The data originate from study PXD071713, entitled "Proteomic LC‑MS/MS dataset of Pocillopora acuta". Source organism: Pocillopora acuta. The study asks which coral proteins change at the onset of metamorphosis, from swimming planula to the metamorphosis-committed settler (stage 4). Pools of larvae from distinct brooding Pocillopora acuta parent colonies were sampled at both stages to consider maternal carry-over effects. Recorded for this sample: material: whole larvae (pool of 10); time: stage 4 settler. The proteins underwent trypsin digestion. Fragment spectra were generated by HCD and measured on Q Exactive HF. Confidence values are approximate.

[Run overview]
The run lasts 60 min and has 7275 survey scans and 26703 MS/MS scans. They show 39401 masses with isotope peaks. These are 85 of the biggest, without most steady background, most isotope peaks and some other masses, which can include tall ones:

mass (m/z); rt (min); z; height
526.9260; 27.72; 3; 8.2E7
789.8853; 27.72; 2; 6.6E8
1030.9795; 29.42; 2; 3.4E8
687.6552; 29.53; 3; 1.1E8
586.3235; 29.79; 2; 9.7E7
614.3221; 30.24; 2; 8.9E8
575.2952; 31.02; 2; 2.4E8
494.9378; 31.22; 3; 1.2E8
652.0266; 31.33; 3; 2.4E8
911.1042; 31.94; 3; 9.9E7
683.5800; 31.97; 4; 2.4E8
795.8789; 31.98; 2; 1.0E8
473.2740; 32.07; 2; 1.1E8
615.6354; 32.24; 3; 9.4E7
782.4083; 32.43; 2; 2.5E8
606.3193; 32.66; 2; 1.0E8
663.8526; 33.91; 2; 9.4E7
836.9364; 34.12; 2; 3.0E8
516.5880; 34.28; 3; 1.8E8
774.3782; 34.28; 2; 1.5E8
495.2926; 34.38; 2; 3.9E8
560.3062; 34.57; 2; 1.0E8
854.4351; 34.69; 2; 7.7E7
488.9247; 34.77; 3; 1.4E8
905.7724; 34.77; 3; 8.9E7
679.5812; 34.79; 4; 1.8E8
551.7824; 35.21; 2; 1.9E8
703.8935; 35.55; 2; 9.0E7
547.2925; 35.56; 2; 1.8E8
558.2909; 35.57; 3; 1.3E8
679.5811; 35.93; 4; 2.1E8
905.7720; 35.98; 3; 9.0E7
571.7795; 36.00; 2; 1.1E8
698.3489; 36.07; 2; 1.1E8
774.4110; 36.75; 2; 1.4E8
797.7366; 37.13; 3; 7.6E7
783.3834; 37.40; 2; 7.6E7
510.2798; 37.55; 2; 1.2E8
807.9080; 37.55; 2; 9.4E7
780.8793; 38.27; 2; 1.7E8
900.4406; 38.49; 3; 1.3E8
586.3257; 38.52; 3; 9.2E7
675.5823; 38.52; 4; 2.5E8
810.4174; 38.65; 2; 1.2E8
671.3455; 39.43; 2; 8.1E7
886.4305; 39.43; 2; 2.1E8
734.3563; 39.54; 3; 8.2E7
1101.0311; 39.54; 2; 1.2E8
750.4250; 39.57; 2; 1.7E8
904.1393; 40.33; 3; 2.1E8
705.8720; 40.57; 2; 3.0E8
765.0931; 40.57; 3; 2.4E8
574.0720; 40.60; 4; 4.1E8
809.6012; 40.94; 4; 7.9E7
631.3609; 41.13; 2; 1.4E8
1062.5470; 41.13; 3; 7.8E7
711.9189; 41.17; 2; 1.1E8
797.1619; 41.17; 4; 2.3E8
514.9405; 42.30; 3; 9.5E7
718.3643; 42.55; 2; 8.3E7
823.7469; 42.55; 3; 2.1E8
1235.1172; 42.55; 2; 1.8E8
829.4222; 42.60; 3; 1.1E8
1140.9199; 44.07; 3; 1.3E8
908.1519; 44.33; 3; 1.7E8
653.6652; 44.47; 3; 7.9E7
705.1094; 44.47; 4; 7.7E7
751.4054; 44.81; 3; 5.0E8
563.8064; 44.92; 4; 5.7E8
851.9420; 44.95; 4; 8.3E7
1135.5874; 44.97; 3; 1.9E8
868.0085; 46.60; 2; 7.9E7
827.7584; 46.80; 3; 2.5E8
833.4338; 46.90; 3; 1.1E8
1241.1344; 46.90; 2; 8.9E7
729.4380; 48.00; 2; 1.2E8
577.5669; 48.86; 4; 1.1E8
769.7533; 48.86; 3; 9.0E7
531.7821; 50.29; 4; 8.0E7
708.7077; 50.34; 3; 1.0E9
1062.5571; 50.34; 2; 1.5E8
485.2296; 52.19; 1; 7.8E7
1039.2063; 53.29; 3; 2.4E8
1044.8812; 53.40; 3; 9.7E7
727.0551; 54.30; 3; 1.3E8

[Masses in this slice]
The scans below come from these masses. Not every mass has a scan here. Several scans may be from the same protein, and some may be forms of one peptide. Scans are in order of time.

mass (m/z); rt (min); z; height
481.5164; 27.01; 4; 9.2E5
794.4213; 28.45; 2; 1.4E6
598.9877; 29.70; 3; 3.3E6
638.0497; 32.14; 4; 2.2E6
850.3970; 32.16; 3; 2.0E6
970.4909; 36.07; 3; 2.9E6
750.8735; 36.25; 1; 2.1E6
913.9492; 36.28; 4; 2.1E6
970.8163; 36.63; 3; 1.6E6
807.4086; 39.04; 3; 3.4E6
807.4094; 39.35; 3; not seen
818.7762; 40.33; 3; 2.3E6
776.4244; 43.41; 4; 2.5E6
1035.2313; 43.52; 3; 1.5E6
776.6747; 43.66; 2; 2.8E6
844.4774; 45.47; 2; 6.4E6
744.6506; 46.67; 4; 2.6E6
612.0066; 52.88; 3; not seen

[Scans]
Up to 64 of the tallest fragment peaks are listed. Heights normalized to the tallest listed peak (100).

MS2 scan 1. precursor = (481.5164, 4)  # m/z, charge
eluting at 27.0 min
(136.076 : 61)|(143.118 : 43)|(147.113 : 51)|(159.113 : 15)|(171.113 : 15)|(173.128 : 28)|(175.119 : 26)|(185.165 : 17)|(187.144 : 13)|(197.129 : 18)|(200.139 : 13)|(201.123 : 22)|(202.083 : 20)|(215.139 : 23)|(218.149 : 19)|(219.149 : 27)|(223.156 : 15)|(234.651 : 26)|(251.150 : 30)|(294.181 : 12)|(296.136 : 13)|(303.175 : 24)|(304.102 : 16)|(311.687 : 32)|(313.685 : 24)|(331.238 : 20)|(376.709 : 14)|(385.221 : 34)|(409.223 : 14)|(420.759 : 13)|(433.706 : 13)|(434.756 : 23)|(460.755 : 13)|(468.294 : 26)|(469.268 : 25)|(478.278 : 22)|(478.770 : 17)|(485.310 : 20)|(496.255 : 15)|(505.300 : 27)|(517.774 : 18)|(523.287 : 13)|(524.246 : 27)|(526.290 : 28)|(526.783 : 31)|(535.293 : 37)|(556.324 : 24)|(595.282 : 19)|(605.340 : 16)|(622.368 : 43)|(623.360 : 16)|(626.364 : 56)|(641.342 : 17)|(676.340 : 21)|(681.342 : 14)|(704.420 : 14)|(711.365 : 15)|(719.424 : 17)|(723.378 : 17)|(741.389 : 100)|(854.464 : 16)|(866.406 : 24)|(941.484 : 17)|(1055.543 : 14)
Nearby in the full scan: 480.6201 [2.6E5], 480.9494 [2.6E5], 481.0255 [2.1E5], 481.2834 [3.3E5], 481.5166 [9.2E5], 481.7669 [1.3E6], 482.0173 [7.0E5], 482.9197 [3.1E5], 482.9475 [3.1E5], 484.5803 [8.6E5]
Peak annotations: 147.113 y1 +K, 218.149 y2 +A, 331.238 y3 +L, 468.294 y4 +H, 234.651 y4++, 626.364 y6 +GT, 313.685 y6++, 741.389 y7 +D, 1055.543 y10 +SNI, 485.310 b5, 622.368 b6 +H, 311.687 b6++, 385.221 b7++ +F, 434.756 b8++ +V, 535.293 b10++ +SN, 200.139 y2-H2O, 201.123 y2-NH3, 723.378 y7-H2O, 711.365 y13-NH3++, 605.340 b6-NH3, 303.175 b6-NH3++, 376.709 b7-NH3++, 469.268 b9-H2O++, 526.290 b10-H2O++, 526.783 b10-NH3++, 143.118 internal-GL-CO, 171.113 internal-GL, 202.083 internal-SN, 223.156 internal-HL-CO, 251.150 internal-HL, 296.136 internal-GTH, 409.223 internal-GTHL
Potential peptides: {"KGLSVHFVSNIDGTHLAK": 0.99}
Protein: Glucose-6-phosphate isomerase (pdam_00004838, A0A3M6U946, Pocillopora damicornis)

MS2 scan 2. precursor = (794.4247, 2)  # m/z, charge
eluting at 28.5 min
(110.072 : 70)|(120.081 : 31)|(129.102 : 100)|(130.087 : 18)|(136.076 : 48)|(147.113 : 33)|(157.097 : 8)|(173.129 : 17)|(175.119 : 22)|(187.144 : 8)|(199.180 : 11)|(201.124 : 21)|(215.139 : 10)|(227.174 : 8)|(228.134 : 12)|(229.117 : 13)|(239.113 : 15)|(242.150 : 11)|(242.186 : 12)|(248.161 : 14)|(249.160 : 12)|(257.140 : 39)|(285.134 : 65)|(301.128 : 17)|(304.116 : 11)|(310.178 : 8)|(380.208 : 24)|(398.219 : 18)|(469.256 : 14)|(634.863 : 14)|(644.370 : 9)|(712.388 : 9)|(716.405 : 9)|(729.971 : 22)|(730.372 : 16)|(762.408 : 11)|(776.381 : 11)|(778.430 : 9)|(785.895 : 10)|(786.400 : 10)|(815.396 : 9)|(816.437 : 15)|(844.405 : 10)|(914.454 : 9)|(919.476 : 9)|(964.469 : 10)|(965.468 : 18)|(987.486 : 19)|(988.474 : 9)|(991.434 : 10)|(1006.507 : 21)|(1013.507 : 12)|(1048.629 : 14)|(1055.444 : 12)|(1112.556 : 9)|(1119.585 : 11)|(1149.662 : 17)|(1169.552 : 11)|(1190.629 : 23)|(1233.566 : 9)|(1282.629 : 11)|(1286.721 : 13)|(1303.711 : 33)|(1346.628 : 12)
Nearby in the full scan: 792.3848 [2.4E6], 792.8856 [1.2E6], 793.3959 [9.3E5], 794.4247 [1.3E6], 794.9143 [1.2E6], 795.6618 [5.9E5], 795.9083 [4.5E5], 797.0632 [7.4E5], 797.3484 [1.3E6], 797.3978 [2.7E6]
Peak annotations: 147.113 y1 +K, 248.161 y2 +T, 919.476 y8, 1006.507 y9 +S, 1119.585 y10 +L, 1190.629 y11 +A, 1303.711 y12 +I, 285.134 b2 +HF, 398.219 b3 +I, 469.256 b4 +A, 1013.507 b9, 129.102 y1-H2O, 130.087 y1-NH3, 380.208 b3-H2O, 257.140 a2, 110.072 imm(H), 120.081 imm(F)
Potential peptides: {"HFIALSTNEVEVTK": 0.99}
Protein: Glucose-6-phosphate isomerase (pdam_00004838, A0A3M6U946, Pocillopora damicornis)

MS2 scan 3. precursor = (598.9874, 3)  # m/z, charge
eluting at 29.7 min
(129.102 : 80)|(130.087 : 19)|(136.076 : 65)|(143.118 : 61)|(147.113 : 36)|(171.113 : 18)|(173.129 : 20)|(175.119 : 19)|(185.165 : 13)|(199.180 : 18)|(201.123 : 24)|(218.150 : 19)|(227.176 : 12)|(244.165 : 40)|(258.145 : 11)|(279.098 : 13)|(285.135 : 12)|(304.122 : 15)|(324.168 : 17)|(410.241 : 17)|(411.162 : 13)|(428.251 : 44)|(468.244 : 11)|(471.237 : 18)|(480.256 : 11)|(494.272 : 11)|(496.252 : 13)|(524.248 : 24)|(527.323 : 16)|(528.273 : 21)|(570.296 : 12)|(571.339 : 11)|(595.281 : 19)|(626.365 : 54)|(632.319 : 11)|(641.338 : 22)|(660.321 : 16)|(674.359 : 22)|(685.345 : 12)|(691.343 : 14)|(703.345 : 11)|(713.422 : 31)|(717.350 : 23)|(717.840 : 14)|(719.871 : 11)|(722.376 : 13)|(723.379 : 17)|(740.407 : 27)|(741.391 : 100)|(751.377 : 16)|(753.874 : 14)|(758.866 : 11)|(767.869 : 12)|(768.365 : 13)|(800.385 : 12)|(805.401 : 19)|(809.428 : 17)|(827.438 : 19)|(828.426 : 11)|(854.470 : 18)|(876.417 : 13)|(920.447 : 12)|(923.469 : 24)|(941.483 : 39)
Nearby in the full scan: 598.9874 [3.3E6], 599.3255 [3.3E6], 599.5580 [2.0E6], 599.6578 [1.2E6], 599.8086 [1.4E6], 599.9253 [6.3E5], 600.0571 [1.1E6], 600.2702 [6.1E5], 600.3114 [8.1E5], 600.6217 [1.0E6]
Against scan 1, this peptide measures about 128.10 Da lighter. The peaks in common include that scan's y1, y2, y6 and y7. Shifted by that mass, divided by the ion's charge: that scan's b6 to 494.272 (b5 here), b10++ to 471.237 (b9++ here).
Peak annotations: 147.113 y1 +K, 218.150 y2 +A, 626.365 y6, 741.391 y7 +D, 854.470 y8 +I, 528.273 y10++ +SN, 719.871 y13++ +HFV, 171.113 b2 +GL, 258.145 b3 +S, 494.272 b5 +VH, 641.338 b6 +F, 740.407 b7 +V, 827.438 b8 +S, 941.483 b9 +N, 471.237 b9++, 129.102 y1-H2O, 130.087 y1-NH3, 201.123 y2-NH3, 723.379 y7-H2O, 809.428 b8-H2O, 923.469 b9-H2O, 143.118 a2, 285.135 internal-HF, 324.168 internal-SVH, 411.162 internal-DGTH
Potential peptides: {"GLSVHFVSNIDGTHLAK": 0.99}
Protein: Glucose-6-phosphate isomerase (pdam_00004838, A0A3M6U946, Pocillopora damicornis)

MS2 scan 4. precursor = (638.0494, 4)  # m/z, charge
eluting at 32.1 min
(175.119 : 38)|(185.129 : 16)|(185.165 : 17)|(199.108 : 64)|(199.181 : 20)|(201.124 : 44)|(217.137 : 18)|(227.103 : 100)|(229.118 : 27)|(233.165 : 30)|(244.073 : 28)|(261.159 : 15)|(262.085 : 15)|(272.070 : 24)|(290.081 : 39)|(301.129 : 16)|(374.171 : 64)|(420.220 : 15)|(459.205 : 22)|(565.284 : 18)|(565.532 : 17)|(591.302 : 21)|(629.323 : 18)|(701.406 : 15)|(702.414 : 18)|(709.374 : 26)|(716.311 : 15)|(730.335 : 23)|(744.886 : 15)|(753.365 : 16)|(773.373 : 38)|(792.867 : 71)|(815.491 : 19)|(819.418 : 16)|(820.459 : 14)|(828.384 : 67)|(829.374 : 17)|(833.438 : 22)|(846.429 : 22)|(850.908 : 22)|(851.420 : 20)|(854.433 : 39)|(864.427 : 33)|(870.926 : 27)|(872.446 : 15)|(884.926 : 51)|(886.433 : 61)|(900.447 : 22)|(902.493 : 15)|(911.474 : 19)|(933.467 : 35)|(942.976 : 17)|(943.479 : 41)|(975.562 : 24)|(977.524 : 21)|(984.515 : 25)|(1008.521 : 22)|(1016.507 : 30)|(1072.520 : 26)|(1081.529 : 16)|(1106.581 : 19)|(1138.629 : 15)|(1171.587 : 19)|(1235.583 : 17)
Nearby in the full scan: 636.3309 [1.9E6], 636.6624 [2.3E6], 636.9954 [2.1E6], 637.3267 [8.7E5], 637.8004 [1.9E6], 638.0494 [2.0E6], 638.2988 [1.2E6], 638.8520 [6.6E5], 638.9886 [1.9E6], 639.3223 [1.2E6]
Peak annotations: 175.119 y1 +R, 459.205 y3 +HM[+15.9949], 773.373 y6 +SNL, 872.446 y7 +V, 943.479 y8 +A, 1072.520 y9 +E, 1235.583 y10 +Y, 730.335 y12++ +SH, 850.908 y14++ +LQ, 886.433 y15++ +A, 942.976 y16++ +I, 1016.507 y17++ +F, 753.365 y19+++ +PE, 565.284 y19++++, 290.081 b2 +EC[+57.0215], 709.374 y6-CH4SO, 854.433 y7-H2O, 1008.521 y9-CH4SO, 1171.587 y10-CH4SO, 272.070 b2-H2O, 829.374 b14-H2O++, 262.085 a2, 374.171 internal-PEF, 565.532 y19++++ isotope
Potential peptides: {"EC[+57.0215]PEFIALQSHYEAVSNLHM[+15.9949]R at M+2": 0.98}
Protein: Glucose-6-phosphate isomerase (pdam_00004838, A0A3M6U946, Pocillopora damicornis)

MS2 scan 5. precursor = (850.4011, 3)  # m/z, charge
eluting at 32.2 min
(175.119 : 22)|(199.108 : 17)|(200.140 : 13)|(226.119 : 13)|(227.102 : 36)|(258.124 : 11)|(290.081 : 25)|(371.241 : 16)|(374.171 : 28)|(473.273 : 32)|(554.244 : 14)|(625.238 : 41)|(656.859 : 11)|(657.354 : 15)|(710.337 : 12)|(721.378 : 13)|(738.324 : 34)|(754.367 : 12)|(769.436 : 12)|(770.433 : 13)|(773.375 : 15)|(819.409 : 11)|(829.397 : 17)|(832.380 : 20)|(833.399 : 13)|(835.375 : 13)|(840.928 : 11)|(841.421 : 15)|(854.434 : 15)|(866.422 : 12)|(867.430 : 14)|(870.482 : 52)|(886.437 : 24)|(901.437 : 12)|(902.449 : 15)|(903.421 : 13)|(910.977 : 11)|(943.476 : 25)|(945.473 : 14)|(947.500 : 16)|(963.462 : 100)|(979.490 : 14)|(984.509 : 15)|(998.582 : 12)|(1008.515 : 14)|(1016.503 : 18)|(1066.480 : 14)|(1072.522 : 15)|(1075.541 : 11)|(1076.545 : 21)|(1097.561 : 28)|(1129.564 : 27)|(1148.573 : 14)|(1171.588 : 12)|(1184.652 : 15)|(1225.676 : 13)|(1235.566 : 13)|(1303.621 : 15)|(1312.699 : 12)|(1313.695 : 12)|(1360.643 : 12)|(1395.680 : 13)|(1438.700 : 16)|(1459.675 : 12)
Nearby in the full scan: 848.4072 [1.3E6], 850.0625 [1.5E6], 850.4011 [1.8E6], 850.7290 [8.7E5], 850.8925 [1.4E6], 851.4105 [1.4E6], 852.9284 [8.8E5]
Peak annotations: 175.119 y1 +R, 773.375 y6, 943.476 y8 +AV, 1072.522 y9 +E, 1235.566 y10 +Y, 1459.675 y12 +SH, 886.437 y15++ +ALQ, 1016.503 y17++ +FI, 1129.564 y19++ +PE, 290.081 b2 +EC[+57.0215], 738.324 b12++, 854.434 y7-H2O, 1171.588 y10-CH4SO, 1395.680 y12-CH4SO, 984.509 y17-CH4SO++, 1097.561 y19-CH4SO++, 374.171 internal-PEF
Potential peptides: {"EC[+57.0215]PEFIALQSHYEAVSNLHM[+15.9949]R at M+2": 0.90}
Protein: Glucose-6-phosphate isomerase (pdam_00004838, A0A3M6U946, Pocillopora damicornis)

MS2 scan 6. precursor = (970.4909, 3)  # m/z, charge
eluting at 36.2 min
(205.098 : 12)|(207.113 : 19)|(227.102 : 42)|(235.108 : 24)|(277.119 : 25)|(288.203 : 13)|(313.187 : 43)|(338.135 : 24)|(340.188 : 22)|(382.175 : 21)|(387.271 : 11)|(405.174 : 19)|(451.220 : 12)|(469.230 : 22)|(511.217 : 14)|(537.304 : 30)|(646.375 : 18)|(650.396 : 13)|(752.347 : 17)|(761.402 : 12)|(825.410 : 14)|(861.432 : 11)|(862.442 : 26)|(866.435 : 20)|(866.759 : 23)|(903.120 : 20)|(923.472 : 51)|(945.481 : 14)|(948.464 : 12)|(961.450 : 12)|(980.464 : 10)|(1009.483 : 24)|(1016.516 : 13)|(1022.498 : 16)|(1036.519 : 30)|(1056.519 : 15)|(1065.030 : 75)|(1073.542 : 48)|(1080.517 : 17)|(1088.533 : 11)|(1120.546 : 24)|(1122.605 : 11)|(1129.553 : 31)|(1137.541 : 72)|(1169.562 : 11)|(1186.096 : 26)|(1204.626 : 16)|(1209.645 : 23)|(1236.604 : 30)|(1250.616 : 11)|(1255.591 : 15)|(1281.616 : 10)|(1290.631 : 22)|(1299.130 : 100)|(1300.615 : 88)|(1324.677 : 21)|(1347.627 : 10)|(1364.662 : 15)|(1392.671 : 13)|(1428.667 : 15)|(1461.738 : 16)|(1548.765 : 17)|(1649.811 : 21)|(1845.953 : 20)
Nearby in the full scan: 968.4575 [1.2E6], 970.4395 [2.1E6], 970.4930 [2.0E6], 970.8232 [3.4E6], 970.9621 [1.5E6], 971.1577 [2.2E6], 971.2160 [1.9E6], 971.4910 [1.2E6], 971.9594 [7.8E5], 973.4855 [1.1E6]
Peak annotations: 537.304 y4, 1209.645 y11, 1324.677 y12 +D, 1461.738 y13 +H, 1548.765 y14 +S, 1649.811 y15 +T, 825.410 y15++, 923.472 y17++ +PV, 1036.519 y19++ +PE, 1065.030 y20++ +G, 1129.553 y21++ +E, 1186.096 y22++ +L, 1250.616 y23++ +E, 1299.130 y24++ +P, 313.187 b3 +AIQ, 866.435 y16-NH3++, 1056.519 y20-NH3++, 1120.546 y21-H2O++, 1290.631 y24-NH3++, 227.102 internal-PE, 340.188 internal-PEL, 469.230 internal-PELE
Potential peptides: {"AIQPELEGPEPVTSHDSSTNGLINYIK": 0.99}
Protein: Glucose-6-phosphate isomerase (pdam_00004838, A0A3M6U946, Pocillopora damicornis)

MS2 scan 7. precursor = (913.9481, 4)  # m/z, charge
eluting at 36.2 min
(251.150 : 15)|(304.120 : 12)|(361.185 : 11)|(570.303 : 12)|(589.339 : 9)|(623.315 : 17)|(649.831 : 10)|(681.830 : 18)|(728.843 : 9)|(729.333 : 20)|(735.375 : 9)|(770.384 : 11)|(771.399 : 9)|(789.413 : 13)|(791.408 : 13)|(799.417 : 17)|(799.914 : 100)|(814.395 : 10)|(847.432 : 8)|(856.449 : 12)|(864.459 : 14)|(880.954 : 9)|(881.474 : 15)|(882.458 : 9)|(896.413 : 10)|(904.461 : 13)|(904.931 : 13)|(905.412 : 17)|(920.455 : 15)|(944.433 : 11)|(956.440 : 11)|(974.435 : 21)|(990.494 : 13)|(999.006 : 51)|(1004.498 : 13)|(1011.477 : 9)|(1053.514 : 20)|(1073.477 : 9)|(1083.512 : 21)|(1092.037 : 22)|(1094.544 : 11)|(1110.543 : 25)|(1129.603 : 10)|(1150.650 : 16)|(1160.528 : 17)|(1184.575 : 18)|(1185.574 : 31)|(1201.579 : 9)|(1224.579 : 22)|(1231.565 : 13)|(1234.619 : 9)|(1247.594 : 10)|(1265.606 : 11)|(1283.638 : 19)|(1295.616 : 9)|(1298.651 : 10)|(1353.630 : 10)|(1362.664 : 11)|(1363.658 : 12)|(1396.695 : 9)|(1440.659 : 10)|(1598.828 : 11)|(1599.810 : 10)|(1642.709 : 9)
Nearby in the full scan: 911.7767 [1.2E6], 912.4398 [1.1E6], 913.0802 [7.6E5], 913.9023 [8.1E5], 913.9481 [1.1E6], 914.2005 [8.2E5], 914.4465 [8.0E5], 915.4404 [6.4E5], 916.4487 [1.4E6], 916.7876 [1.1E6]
Peak annotations: 570.303 y5, 999.006 y18++, 1092.037 y20++ +GE, 1234.619 y22++ +VW, 729.333 b7, 974.435 b10 +STG, 1184.575 b12 +PI, 1283.638 b13 +V, 990.494 y18-NH3++, 1185.574 b12 isotope
Potential peptides: {"SGAHVNYSTGPIVWGEPGTNGQHAFYQLIHQGTK at M+1": 0.60}
Protein: Glucose-6-phosphate isomerase (pdam_00004838, A0A3M6U946, Pocillopora damicornis), if the peptide is right

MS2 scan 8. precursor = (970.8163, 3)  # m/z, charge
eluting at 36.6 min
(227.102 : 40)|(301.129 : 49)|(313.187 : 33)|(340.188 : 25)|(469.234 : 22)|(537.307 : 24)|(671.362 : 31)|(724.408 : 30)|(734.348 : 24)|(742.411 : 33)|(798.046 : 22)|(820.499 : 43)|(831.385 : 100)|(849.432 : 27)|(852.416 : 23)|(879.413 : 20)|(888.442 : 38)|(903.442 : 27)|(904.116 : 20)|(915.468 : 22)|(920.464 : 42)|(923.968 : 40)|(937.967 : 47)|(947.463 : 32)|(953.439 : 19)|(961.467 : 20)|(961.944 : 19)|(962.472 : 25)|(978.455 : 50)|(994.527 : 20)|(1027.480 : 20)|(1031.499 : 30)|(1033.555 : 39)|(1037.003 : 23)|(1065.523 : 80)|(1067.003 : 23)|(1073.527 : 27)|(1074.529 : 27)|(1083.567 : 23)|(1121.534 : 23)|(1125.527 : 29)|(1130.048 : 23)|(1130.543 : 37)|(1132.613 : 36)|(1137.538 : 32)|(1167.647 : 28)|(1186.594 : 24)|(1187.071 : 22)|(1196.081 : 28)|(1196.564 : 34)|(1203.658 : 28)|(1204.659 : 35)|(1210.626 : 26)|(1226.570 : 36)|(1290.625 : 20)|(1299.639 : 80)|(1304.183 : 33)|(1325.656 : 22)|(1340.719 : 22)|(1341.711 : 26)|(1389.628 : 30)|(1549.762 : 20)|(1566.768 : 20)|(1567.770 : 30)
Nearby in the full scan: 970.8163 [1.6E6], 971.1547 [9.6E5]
Against scan 6, the neutral mass is about 0.98 Da heavier. Shared peaks include that scan's b3 and y4. Moved by the same mass, divided by the ion's charge: that scan's y11 to 1210.626, y12 to 1325.656, y14 to 1549.762, y17++ to 923.968, y19++ to 1037.003.
Peak annotations: 537.307 y4, 820.499 y7 +GLI, 1210.626 y11, 1325.656 y12 +D, 1549.762 y14 +SH, 923.968 y17++ +PVT, 1037.003 y19++ +PE, 1065.523 y20++ +G, 1130.048 y21++ +E, 1186.594 y22++ +L, 1299.639 y24++ +PE, 313.187 b3 +AIQ, 915.468 y17-NH3++, 1121.534 y21-NH3++, 1290.625 y24-H2O++, 1567.770 b15-H2O, 340.188 internal-PEL, 469.234 internal-PELE, 1130.543 y21++ isotope
Potential peptides: {"AIQPELEGPEPVTSHDSSTN[+0.9840]GLINYIK": 0.90}
Protein: Glucose-6-phosphate isomerase (pdam_00004838, A0A3M6U946, Pocillopora damicornis)

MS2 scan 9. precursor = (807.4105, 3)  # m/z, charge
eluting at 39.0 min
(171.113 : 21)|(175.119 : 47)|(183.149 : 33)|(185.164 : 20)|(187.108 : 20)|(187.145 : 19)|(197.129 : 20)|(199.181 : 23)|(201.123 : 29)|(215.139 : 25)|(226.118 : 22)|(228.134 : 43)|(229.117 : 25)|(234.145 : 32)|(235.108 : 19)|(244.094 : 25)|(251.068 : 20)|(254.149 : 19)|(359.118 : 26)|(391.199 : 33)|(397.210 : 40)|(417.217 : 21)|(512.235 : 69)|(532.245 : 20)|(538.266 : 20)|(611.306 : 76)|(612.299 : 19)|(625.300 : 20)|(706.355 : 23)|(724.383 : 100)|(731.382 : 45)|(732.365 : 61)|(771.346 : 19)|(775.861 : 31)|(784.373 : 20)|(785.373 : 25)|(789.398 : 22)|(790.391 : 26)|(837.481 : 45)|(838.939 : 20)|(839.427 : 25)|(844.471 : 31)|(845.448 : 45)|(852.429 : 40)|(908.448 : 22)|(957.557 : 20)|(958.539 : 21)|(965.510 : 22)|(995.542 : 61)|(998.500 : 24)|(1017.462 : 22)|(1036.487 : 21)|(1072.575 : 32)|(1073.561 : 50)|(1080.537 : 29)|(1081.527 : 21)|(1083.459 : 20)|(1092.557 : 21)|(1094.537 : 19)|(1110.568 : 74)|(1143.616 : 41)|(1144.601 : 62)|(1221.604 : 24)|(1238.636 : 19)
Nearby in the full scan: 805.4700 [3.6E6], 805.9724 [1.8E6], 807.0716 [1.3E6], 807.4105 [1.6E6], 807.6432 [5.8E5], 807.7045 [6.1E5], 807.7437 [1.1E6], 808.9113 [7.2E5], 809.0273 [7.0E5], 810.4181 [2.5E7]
Peak annotations: 234.145 y2 +SK, 397.210 y3 +Y, 512.235 y4 +D, 611.306 y5 +V, 724.383 y6 +L, 837.481 y7 +L, 995.542 y9 +GT, 1110.568 y10 +D, 1238.636 y11 +Q, 391.199 b3 +FDK, 538.266 b4 +F, 625.300 b5 +S, 852.429 b7 +VQ, 965.510 b8 +L, 1080.537 b9 +D, 1092.557 y10-H2O, 1221.604 y11-NH3, 839.427 y15-H2O++, 706.355 b6-H2O, 235.108 a2
Potential peptides: {"FDKFSVQLDTQDGTLLVDYSK at M+1": 0.99}
Protein: Glucose-6-phosphate isomerase (pdam_00004838, A0A3M6U946, Pocillopora damicornis)

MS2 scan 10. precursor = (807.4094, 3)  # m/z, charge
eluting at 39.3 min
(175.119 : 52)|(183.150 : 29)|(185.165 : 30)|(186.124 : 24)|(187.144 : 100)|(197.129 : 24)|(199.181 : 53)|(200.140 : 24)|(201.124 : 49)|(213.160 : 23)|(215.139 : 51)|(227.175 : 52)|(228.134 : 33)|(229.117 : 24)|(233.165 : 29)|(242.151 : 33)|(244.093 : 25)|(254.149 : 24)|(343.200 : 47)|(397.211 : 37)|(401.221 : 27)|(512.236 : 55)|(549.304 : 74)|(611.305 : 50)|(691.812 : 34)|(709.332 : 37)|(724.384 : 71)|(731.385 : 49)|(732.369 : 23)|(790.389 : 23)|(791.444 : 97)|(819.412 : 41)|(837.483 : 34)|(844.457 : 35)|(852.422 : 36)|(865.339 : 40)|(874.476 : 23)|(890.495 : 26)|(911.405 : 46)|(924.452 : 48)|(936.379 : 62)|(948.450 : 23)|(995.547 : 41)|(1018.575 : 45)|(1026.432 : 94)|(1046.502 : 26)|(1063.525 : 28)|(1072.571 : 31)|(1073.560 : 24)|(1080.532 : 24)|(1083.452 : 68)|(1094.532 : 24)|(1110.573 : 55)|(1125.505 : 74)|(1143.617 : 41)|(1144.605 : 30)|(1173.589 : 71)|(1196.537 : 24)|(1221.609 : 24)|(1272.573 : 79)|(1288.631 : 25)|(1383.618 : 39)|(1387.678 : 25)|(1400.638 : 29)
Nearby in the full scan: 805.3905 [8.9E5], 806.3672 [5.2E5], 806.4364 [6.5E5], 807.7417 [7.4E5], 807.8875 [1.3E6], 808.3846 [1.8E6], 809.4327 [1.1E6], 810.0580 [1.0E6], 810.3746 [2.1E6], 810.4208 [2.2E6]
Peak annotations: 397.211 y3 +YSK, 512.236 y4 +D, 611.305 y5 +V, 724.384 y6 +L, 837.483 y7 +L, 995.547 y9 +GT, 1110.573 y10 +D, 852.422 b7, 1080.532 b9 +LD, 1221.609 y11-NH3, 1063.525 b9-NH3
Potential peptides: {"FDKFSVQLDTQDGTLLVDYSK at M+1": 0.90}
Protein: Glucose-6-phosphate isomerase (pdam_00004838, A0A3M6U946, Pocillopora damicornis)

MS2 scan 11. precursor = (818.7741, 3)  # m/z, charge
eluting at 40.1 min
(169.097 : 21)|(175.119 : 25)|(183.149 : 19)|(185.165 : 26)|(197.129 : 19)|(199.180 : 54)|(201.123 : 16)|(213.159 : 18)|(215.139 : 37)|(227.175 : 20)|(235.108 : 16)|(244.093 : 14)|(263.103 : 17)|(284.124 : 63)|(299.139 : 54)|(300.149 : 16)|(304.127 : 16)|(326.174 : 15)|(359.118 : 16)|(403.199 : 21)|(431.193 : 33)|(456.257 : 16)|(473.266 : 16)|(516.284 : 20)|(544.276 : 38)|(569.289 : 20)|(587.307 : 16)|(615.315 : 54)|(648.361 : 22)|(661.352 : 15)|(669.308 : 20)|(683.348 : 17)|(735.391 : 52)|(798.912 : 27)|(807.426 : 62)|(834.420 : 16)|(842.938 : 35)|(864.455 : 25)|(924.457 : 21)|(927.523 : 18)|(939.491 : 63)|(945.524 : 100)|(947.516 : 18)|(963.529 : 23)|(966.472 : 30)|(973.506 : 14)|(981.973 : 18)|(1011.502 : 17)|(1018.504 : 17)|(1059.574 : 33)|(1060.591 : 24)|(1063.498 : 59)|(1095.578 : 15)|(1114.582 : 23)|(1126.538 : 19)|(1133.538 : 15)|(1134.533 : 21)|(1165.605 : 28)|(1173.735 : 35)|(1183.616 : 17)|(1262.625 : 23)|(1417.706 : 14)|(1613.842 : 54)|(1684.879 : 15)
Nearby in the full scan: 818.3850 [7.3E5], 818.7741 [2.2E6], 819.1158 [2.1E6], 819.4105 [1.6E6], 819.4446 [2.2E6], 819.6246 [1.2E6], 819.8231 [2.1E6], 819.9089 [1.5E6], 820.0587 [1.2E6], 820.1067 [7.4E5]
Peak annotations: 648.361 y6, 735.391 y7 +S, 945.524 y9 +PI, 473.266 y9++, 1059.574 y10 +N, 1417.706 y13 +ETQ, 1613.842 y15 +PV, 807.426 y15++, 1684.879 y16 +A, 842.938 y16++, 1114.582 y21++, 227.175 b2 +II, 927.523 y9-H2O, 798.912 y15-NH3++, 834.420 y16-NH3++, 199.180 a2, 284.124 internal-PAD, 326.174 internal-PVE, 431.193 internal-PADF, 544.276 internal-PADFL, 615.315 internal-PADFLA
Potential peptides: {"IIPADFLAPVETQNPISGGLHHK": 0.90}
Protein: Glucose-6-phosphate isomerase (pdam_00004838, A0A3M6U946, Pocillopora damicornis)

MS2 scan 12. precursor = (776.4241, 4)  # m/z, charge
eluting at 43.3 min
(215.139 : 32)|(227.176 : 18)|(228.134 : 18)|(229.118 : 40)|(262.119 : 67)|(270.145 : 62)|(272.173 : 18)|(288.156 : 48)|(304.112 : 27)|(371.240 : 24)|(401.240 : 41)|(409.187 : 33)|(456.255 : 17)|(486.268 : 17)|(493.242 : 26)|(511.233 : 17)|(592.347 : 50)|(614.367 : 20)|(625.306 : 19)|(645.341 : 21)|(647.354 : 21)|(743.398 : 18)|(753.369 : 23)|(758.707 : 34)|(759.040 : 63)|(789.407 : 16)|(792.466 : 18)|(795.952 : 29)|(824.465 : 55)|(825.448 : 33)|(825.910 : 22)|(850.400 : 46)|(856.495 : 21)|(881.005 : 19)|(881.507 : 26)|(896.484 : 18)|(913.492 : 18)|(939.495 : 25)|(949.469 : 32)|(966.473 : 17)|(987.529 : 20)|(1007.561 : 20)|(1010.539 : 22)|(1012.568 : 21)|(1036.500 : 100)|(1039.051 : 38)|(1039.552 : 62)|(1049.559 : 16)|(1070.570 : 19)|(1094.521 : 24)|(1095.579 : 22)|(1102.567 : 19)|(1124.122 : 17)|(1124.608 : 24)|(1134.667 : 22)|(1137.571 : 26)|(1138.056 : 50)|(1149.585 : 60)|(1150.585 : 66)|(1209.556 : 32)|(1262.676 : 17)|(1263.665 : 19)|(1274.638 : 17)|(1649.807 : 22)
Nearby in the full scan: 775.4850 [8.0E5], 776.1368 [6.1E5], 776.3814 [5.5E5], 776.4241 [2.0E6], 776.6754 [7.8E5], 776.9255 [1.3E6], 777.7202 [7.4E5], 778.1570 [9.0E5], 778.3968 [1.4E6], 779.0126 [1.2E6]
Peak annotations: 592.347 y5, 1134.667 y10, 795.952 y14++, 824.465 y15++ +G, 881.005 y16++ +L, 1010.539 y19++ +GSD, 1039.051 y20++ +G, 1095.579 y21++ +I, 1124.122 y22++ +G, 825.448 y24+++ +NI, 215.139 b2 +TI, 743.398 b7, 913.492 b9 +IG, 792.466 y15-CH4SO++, 896.484 b9-NH3, 228.134 internal-GIG, 881.507 y16++ isotope, 1039.552 y20++ isotope
Potential peptides: {"TITDVVNIGIGGSDLGPLM[+15.9949]VTEALKPYGKK": 0.90}
Protein: Glucose-6-phosphate isomerase (pdam_00004838, A0A3M6U946, Pocillopora damicornis)

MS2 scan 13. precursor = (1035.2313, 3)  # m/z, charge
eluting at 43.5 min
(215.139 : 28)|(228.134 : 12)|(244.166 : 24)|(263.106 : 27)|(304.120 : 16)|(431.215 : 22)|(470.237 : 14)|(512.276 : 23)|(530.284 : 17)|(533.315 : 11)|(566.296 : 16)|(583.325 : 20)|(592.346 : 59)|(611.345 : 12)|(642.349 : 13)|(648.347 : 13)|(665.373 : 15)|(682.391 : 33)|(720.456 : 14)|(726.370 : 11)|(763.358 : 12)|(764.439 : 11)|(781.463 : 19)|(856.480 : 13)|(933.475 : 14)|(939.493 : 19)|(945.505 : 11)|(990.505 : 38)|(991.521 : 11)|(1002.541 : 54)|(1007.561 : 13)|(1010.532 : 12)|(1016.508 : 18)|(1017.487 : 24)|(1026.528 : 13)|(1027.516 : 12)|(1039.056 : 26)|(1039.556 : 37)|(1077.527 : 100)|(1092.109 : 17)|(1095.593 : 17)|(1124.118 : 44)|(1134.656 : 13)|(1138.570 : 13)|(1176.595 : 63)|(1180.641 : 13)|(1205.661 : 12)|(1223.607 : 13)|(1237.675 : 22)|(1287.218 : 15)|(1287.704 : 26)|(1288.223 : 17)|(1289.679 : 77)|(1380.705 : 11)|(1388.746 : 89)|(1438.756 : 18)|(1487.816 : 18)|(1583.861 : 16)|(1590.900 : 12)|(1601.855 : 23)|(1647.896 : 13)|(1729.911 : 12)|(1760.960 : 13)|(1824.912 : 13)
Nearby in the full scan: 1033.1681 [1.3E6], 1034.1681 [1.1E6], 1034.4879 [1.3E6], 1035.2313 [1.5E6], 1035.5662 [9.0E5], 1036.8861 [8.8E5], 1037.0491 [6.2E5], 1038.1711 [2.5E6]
Peak annotations: 592.346 y5, 1134.656 y10, 1590.900 y14, 1039.056 y20++, 1095.593 y21++ +I, 1124.118 y22++ +G, 1180.641 y23++ +I, 1237.675 y24++ +N, 1287.218 y25++ +V, 215.139 b2 +TI, 431.215 b4 +TD, 530.284 b5 +V, 856.480 b8 +VNI, 1092.109 y22-CH4SO++, 512.276 b5-H2O, 611.345 b6-H2O, 726.370 b7-NH3, 1438.756 b15-NH3, 228.134 internal-GIG, 1039.556 y20++ isotope
Potential peptides: {"TITDVVNIGIGGSDLGPLM[+15.9949]VTEALKPYGKK at M+1": 0.85}
Protein: Glucose-6-phosphate isomerase (pdam_00004838, A0A3M6U946, Pocillopora damicornis)

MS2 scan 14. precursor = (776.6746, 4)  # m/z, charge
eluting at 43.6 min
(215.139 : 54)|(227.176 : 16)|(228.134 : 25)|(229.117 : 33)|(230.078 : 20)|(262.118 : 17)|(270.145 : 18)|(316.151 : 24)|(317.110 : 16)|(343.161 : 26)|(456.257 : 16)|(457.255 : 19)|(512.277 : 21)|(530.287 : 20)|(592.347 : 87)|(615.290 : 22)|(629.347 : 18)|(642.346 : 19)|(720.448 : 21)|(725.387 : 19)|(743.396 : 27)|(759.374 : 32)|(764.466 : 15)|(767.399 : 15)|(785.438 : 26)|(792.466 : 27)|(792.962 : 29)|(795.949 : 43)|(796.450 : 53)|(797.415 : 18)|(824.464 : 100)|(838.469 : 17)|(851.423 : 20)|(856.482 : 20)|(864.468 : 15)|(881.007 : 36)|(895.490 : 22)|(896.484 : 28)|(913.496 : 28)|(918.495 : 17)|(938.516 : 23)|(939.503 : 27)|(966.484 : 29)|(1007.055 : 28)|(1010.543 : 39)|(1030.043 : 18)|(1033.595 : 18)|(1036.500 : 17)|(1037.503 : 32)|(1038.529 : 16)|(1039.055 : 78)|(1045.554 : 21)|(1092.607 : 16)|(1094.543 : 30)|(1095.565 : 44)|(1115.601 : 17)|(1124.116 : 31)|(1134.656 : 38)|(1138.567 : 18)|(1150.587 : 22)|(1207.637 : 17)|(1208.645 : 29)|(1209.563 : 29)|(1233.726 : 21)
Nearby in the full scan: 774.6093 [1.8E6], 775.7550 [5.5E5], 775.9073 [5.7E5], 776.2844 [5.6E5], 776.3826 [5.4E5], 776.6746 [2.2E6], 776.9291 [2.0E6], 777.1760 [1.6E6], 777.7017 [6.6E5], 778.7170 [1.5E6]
Peak annotations: 592.347 y5, 720.448 y6 +K, 1033.595 y9 +EAL, 1134.656 y10 +T, 1233.726 y11 +V, 795.949 y14++ +PLM[+15.9949], 824.464 y15++ +G, 881.007 y16++ +L, 938.516 y17++ +D, 1010.543 y19++ +GS, 1039.055 y20++ +G, 1124.116 y22++ +GI, 215.139 b2 +TI, 530.287 b5 +TDV, 629.347 b6 +V, 743.396 b7 +N, 856.482 b8 +I, 913.496 b9 +G, 792.466 y15-CH4SO++, 1007.055 y20-CH4SO++, 1030.043 y20-H2O++, 1115.601 y22-NH3++, 512.277 b5-H2O, 725.387 b7-H2O, 838.469 b8-H2O, 895.490 b9-H2O, 896.484 b9-NH3, 228.134 internal-NI, 229.117 internal-DL, 316.151 internal-TDV, 317.110 internal-GGSD, 792.962 y15-CH4SO++ isotope, 796.450 y14++ isotope
Potential peptides: {"TITDVVNIGIGGSDLGPLM[+15.9949]VTEALKPYGKK at M+1": 0.95}
Protein: Glucose-6-phosphate isomerase (pdam_00004838, A0A3M6U946, Pocillopora damicornis)

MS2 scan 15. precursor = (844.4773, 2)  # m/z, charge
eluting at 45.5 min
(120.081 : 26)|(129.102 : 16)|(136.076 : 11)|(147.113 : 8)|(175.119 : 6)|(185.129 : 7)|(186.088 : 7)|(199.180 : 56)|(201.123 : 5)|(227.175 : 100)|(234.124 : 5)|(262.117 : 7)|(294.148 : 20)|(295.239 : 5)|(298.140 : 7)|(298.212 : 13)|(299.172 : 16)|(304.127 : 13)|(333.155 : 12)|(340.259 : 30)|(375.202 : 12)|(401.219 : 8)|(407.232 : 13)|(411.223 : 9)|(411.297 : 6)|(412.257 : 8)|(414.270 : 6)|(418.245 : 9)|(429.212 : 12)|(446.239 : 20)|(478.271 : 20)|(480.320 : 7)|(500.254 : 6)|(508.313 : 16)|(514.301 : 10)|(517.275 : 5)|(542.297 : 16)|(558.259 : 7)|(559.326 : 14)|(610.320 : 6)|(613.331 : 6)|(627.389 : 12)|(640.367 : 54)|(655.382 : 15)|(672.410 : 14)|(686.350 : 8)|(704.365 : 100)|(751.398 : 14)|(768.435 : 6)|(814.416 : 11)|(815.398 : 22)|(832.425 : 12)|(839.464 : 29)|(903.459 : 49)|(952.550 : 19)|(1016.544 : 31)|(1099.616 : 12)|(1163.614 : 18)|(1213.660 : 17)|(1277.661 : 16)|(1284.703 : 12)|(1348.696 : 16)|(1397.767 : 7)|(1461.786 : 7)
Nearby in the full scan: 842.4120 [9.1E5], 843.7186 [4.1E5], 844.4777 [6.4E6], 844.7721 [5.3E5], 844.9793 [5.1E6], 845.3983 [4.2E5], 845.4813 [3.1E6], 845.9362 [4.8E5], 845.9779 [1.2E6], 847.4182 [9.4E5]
Peak annotations: 147.113 y1 +K, 294.148 y2 +M[+15.9949], 407.232 y3 +L, 478.271 y4 +A, 704.365 y6 +PE, 832.425 y7 +Q, 903.459 y8 +A, 1016.544 y9 +L, 1163.614 y10 +F, 1277.661 y11 +N, 1348.696 y12 +A, 1461.786 y13 +L, 227.175 b2 +IL, 340.259 b3 +L, 411.297 b4 +A, 672.410 b6 +NF, 129.102 y1-H2O, 414.270 y4-CH4SO, 640.367 y6-CH4SO, 686.350 y6-H2O, 814.416 y7-H2O, 815.398 y7-NH3, 839.464 y8-CH4SO, 952.550 y9-CH4SO, 1099.616 y10-CH4SO, 1213.660 y11-CH4SO, 1284.703 y12-CH4SO, 508.313 b5-NH3, 655.382 b6-NH3, 199.180 a2, 185.129 internal-LA, 186.088 internal-AN, 234.124 internal-NF-CO, 262.117 internal-NF, 298.140 internal-PEA, 298.212 internal-LLA, 299.172 internal-LAN, 333.155 internal-ANF, 375.202 internal-NFL, 411.223 internal-PEAL, 412.257 internal-LLAN, 446.239 internal-LANF, 558.259 internal-PEALM[+15.9949], 120.081 imm(F)
Potential peptides: {"ILLANFLAQPEALM[+15.9949]K": 0.99}
Protein: Glucose-6-phosphate isomerase (pdam_00004838, A0A3M6U946, Pocillopora damicornis)

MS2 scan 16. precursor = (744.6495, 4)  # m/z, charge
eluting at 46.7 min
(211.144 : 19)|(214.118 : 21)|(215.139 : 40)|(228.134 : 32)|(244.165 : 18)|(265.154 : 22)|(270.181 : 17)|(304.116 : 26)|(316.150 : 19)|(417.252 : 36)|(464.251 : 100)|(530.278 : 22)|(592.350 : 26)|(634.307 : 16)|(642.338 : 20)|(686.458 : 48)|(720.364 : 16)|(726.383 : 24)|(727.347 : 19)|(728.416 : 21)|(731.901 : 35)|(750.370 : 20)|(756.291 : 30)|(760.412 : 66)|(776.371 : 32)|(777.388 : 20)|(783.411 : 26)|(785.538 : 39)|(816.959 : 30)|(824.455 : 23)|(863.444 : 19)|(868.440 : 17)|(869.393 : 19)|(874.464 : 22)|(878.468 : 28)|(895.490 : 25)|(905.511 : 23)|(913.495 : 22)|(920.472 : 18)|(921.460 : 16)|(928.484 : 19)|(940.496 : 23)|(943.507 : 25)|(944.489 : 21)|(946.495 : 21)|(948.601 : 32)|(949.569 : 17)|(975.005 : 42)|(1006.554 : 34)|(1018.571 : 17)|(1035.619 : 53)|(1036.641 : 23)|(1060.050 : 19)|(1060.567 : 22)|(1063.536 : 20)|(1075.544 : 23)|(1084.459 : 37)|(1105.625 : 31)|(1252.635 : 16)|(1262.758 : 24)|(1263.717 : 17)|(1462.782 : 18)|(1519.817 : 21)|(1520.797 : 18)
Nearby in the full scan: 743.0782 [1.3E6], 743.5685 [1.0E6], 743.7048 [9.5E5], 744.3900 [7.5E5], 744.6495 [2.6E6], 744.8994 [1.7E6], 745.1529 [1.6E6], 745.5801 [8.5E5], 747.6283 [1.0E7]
Peak annotations: 464.251 y4, 592.350 y5 +K, 905.511 y8 +EAL, 1006.554 y9 +T, 1105.625 y10 +V, 1462.782 y13 +PLM[+15.9949], 731.901 y13++, 1519.817 y14 +G, 760.412 y14++, 816.959 y15++ +L, 874.464 y16++ +D, 946.495 y18++ +GS, 975.005 y19++ +G, 1060.050 y21++ +GI, 215.139 b2 +TI, 530.278 b5 +TDV, 913.495 b9, 728.416 y14-CH4SO++, 895.490 b9-H2O, 228.134 internal-GIG, 316.150 internal-TDV
Potential peptides: {"TITDVVNIGIGGSDLGPLM[+15.9949]VTEALKPYGK at M+1": 0.95}
Protein: Glucose-6-phosphate isomerase (pdam_00004838, A0A3M6U946, Pocillopora damicornis)

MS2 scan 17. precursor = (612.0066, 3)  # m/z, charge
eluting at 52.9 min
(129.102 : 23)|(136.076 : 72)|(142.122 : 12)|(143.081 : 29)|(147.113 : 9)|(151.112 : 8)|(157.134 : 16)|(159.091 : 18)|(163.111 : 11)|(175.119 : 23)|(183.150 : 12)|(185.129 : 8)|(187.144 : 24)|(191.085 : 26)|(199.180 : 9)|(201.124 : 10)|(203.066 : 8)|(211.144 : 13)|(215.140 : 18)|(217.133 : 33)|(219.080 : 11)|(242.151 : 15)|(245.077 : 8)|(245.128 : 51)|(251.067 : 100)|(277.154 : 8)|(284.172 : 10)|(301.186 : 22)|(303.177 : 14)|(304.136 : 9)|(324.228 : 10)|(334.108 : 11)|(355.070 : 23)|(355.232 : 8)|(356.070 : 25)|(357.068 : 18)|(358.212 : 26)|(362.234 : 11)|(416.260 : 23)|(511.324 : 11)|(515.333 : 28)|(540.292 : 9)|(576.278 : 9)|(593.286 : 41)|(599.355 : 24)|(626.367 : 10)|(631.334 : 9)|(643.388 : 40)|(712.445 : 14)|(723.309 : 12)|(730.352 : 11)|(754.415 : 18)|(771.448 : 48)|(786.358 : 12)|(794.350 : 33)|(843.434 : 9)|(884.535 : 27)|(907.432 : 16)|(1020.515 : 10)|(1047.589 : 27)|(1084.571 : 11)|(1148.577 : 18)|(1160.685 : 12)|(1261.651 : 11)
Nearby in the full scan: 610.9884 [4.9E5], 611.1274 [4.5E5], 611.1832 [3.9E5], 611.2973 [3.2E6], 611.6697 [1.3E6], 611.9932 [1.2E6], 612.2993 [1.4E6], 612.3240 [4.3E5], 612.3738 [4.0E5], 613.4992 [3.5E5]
Peak annotations: 147.113 y1 +K, 284.172 y2 +H, 576.278 y4 +YE, 723.309 y5 +M[+15.9949], 794.350 y6 +A, 907.432 y7 +L, 1020.515 y8 +L, 1148.577 y10 +GA, 1261.651 y11 +L, 631.334 y11++, 540.292 y14+++ +PFI, 215.140 b2 +LT, 129.102 y1-H2O, 730.352 y6-CH4SO, 843.434 y7-CH4SO, 187.144 a2, 136.076 imm(Y)
Potential peptides: {"LTPFILGALLAM[+15.9949]YEHK at M+1": 0.99}
Protein: Glucose-6-phosphate isomerase (pdam_00004838, A0A3M6U946, Pocillopora damicornis)

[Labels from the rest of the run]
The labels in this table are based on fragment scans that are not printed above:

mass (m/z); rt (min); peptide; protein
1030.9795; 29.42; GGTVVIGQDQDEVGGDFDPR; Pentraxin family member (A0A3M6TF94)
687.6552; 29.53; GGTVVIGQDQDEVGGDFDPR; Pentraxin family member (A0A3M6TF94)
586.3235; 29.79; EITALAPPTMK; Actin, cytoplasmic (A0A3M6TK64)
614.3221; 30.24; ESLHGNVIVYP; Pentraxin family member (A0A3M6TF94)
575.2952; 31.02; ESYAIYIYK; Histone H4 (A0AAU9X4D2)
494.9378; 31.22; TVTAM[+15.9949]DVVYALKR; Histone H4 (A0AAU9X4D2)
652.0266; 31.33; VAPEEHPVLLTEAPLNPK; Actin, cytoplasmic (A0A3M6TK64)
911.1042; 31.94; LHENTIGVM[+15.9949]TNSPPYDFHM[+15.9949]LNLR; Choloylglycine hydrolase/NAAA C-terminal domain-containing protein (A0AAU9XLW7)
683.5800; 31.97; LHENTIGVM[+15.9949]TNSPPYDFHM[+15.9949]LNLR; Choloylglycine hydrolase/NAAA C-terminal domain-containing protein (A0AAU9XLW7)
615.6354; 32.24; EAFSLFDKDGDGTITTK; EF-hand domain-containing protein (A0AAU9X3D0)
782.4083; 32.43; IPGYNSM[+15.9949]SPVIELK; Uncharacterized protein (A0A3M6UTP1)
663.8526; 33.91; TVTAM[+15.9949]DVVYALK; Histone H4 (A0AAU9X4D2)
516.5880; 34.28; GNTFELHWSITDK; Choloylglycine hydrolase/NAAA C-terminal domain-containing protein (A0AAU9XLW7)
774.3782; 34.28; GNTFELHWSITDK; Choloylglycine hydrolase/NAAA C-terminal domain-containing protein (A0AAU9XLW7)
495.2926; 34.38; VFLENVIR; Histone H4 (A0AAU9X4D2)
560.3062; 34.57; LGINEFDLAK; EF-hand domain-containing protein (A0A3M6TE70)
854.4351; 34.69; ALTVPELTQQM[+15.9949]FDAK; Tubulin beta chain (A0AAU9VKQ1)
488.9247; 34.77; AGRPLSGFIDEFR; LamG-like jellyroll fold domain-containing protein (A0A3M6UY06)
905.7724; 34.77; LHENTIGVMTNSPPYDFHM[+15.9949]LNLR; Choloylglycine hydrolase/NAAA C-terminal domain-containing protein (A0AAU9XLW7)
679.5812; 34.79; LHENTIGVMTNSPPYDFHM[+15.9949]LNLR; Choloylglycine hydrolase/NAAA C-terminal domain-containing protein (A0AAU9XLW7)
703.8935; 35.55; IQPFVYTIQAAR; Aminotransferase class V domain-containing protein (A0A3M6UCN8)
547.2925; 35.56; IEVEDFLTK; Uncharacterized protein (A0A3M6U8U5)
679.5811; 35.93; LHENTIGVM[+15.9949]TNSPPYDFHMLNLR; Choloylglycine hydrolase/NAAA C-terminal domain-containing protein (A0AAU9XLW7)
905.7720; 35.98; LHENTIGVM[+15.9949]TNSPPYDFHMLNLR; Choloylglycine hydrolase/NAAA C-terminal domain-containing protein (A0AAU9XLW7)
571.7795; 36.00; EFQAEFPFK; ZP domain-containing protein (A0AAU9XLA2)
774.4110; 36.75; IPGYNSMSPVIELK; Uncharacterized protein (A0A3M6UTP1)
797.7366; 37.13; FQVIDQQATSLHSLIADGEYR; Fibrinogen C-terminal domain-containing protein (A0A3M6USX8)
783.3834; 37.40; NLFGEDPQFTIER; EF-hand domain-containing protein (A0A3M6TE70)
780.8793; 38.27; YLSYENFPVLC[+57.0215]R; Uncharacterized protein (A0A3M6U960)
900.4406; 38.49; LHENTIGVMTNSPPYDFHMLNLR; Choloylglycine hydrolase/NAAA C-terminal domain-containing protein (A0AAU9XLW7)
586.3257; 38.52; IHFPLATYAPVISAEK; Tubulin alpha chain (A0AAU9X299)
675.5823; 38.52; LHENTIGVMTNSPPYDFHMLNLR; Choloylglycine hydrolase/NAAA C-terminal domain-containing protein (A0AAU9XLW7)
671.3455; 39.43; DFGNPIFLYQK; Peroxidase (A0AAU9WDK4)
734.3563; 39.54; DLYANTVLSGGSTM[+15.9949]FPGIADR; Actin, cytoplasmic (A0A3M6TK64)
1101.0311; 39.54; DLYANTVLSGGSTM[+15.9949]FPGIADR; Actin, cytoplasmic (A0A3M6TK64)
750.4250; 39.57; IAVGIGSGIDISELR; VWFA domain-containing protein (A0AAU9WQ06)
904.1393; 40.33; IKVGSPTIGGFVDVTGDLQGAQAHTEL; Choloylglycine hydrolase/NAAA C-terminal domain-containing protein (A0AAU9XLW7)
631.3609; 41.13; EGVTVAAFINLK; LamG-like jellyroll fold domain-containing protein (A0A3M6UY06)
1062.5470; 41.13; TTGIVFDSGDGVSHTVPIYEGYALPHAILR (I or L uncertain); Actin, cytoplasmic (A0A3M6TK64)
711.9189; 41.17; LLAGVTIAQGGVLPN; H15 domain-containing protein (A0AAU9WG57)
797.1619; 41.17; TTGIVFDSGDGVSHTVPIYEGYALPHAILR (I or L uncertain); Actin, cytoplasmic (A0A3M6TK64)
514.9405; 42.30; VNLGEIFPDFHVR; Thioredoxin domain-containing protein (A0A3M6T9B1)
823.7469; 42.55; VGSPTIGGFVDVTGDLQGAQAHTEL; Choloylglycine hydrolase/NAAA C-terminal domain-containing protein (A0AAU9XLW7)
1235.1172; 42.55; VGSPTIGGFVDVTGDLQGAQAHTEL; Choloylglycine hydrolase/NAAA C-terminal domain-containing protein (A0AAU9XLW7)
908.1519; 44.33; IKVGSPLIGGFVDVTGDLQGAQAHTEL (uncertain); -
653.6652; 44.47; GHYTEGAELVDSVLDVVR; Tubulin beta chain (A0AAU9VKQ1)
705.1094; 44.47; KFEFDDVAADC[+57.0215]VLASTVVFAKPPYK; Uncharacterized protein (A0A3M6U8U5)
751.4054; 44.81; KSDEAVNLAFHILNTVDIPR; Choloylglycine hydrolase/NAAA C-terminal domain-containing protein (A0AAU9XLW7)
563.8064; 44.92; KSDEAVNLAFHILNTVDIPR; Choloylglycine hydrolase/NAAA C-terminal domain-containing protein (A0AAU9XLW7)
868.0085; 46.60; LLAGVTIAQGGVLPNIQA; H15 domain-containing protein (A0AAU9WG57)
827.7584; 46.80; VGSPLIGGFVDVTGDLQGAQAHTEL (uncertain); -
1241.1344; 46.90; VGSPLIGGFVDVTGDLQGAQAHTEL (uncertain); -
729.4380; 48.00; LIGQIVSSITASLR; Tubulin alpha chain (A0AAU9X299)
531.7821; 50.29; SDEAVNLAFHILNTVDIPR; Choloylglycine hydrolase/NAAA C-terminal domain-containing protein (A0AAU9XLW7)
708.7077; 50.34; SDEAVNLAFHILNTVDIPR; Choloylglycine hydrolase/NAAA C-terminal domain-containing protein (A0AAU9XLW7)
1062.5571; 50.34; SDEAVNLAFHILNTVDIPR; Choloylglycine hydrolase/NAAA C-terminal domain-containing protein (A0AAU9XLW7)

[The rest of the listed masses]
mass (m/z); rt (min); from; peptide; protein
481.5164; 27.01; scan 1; KGLSVHFVSNIDGTHLAK; Glucose-6-phosphate isomerase (A0A3M6U946)
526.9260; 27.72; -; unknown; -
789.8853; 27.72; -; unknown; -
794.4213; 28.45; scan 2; HFIALSTNEVEVTK; Glucose-6-phosphate isomerase (A0A3M6U946)
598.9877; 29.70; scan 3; GLSVHFVSNIDGTHLAK; Glucose-6-phosphate isomerase (A0A3M6U946)
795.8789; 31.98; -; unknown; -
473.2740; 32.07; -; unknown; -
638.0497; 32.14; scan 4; EC[+57.0215]PEFIALQSHYEAVSNLHM[+15.9949]R at M+2; Glucose-6-phosphate isomerase (A0A3M6U946)
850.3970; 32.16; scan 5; EC[+57.0215]PEFIALQSHYEAVSNLHM[+15.9949]R at M+2; Glucose-6-phosphate isomerase (A0A3M6U946)
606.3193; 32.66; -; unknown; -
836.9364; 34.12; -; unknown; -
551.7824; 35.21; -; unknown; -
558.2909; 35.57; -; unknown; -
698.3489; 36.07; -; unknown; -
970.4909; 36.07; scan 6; AIQPELEGPEPVTSHDSSTNGLINYIK; Glucose-6-phosphate isomerase (A0A3M6U946)
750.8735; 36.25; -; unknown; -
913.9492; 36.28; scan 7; SGAHVNYSTGPIVWGEPGTNGQHAFYQLIHQGTK at M+1 (uncertain); Glucose-6-phosphate isomerase (A0A3M6U946), if the peptide is right
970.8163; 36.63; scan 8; AIQPELEGPEPVTSHDSSTN[+0.9840]GLINYIK; Glucose-6-phosphate isomerase (A0A3M6U946)
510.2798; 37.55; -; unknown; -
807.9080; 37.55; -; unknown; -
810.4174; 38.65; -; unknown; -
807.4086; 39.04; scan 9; FDKFSVQLDTQDGTLLVDYSK at M+1; Glucose-6-phosphate isomerase (A0A3M6U946)
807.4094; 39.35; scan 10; FDKFSVQLDTQDGTLLVDYSK at M+1; Glucose-6-phosphate isomerase (A0A3M6U946)
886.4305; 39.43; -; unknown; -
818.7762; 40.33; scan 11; IIPADFLAPVETQNPISGGLHHK; Glucose-6-phosphate isomerase (A0A3M6U946)
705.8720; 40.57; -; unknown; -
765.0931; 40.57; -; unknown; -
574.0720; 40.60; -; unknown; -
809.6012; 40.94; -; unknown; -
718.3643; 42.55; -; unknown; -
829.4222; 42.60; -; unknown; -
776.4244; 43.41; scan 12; TITDVVNIGIGGSDLGPLM[+15.9949]VTEALKPYGKK; Glucose-6-phosphate isomerase (A0A3M6U946)
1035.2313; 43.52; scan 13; TITDVVNIGIGGSDLGPLM[+15.9949]VTEALKPYGKK at M+1; Glucose-6-phosphate isomerase (A0A3M6U946)
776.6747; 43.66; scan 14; TITDVVNIGIGGSDLGPLM[+15.9949]VTEALKPYGKK at M+1; Glucose-6-phosphate isomerase (A0A3M6U946)
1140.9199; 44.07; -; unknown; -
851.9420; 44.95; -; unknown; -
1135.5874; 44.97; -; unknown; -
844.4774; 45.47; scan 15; ILLANFLAQPEALM[+15.9949]K; Glucose-6-phosphate isomerase (A0A3M6U946)
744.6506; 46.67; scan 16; TITDVVNIGIGGSDLGPLM[+15.9949]VTEALKPYGK at M+1; Glucose-6-phosphate isomerase (A0A3M6U946)
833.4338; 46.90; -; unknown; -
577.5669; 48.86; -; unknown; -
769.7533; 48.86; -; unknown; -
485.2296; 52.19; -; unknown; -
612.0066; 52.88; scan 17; LTPFILGALLAM[+15.9949]YEHK at M+1; Glucose-6-phosphate isomerase (A0A3M6U946)
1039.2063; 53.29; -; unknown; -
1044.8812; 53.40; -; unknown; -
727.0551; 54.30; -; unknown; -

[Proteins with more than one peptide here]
- Scans 1, 2, 3, 4, 5, 6, 8, 9, 10, 11, 12, 13, 14, 15, 16 and 17: 11 peptides of Glucose-6-phosphate isomerase (pdam_00004838, A0A3M6U946, Pocillopora damicornis). These scans cover residues 18-38, 48-68, 159-205, 253-266, 401-438, 482-497 and 524-550 of its 1434 residues. Scan 7 may belong here too.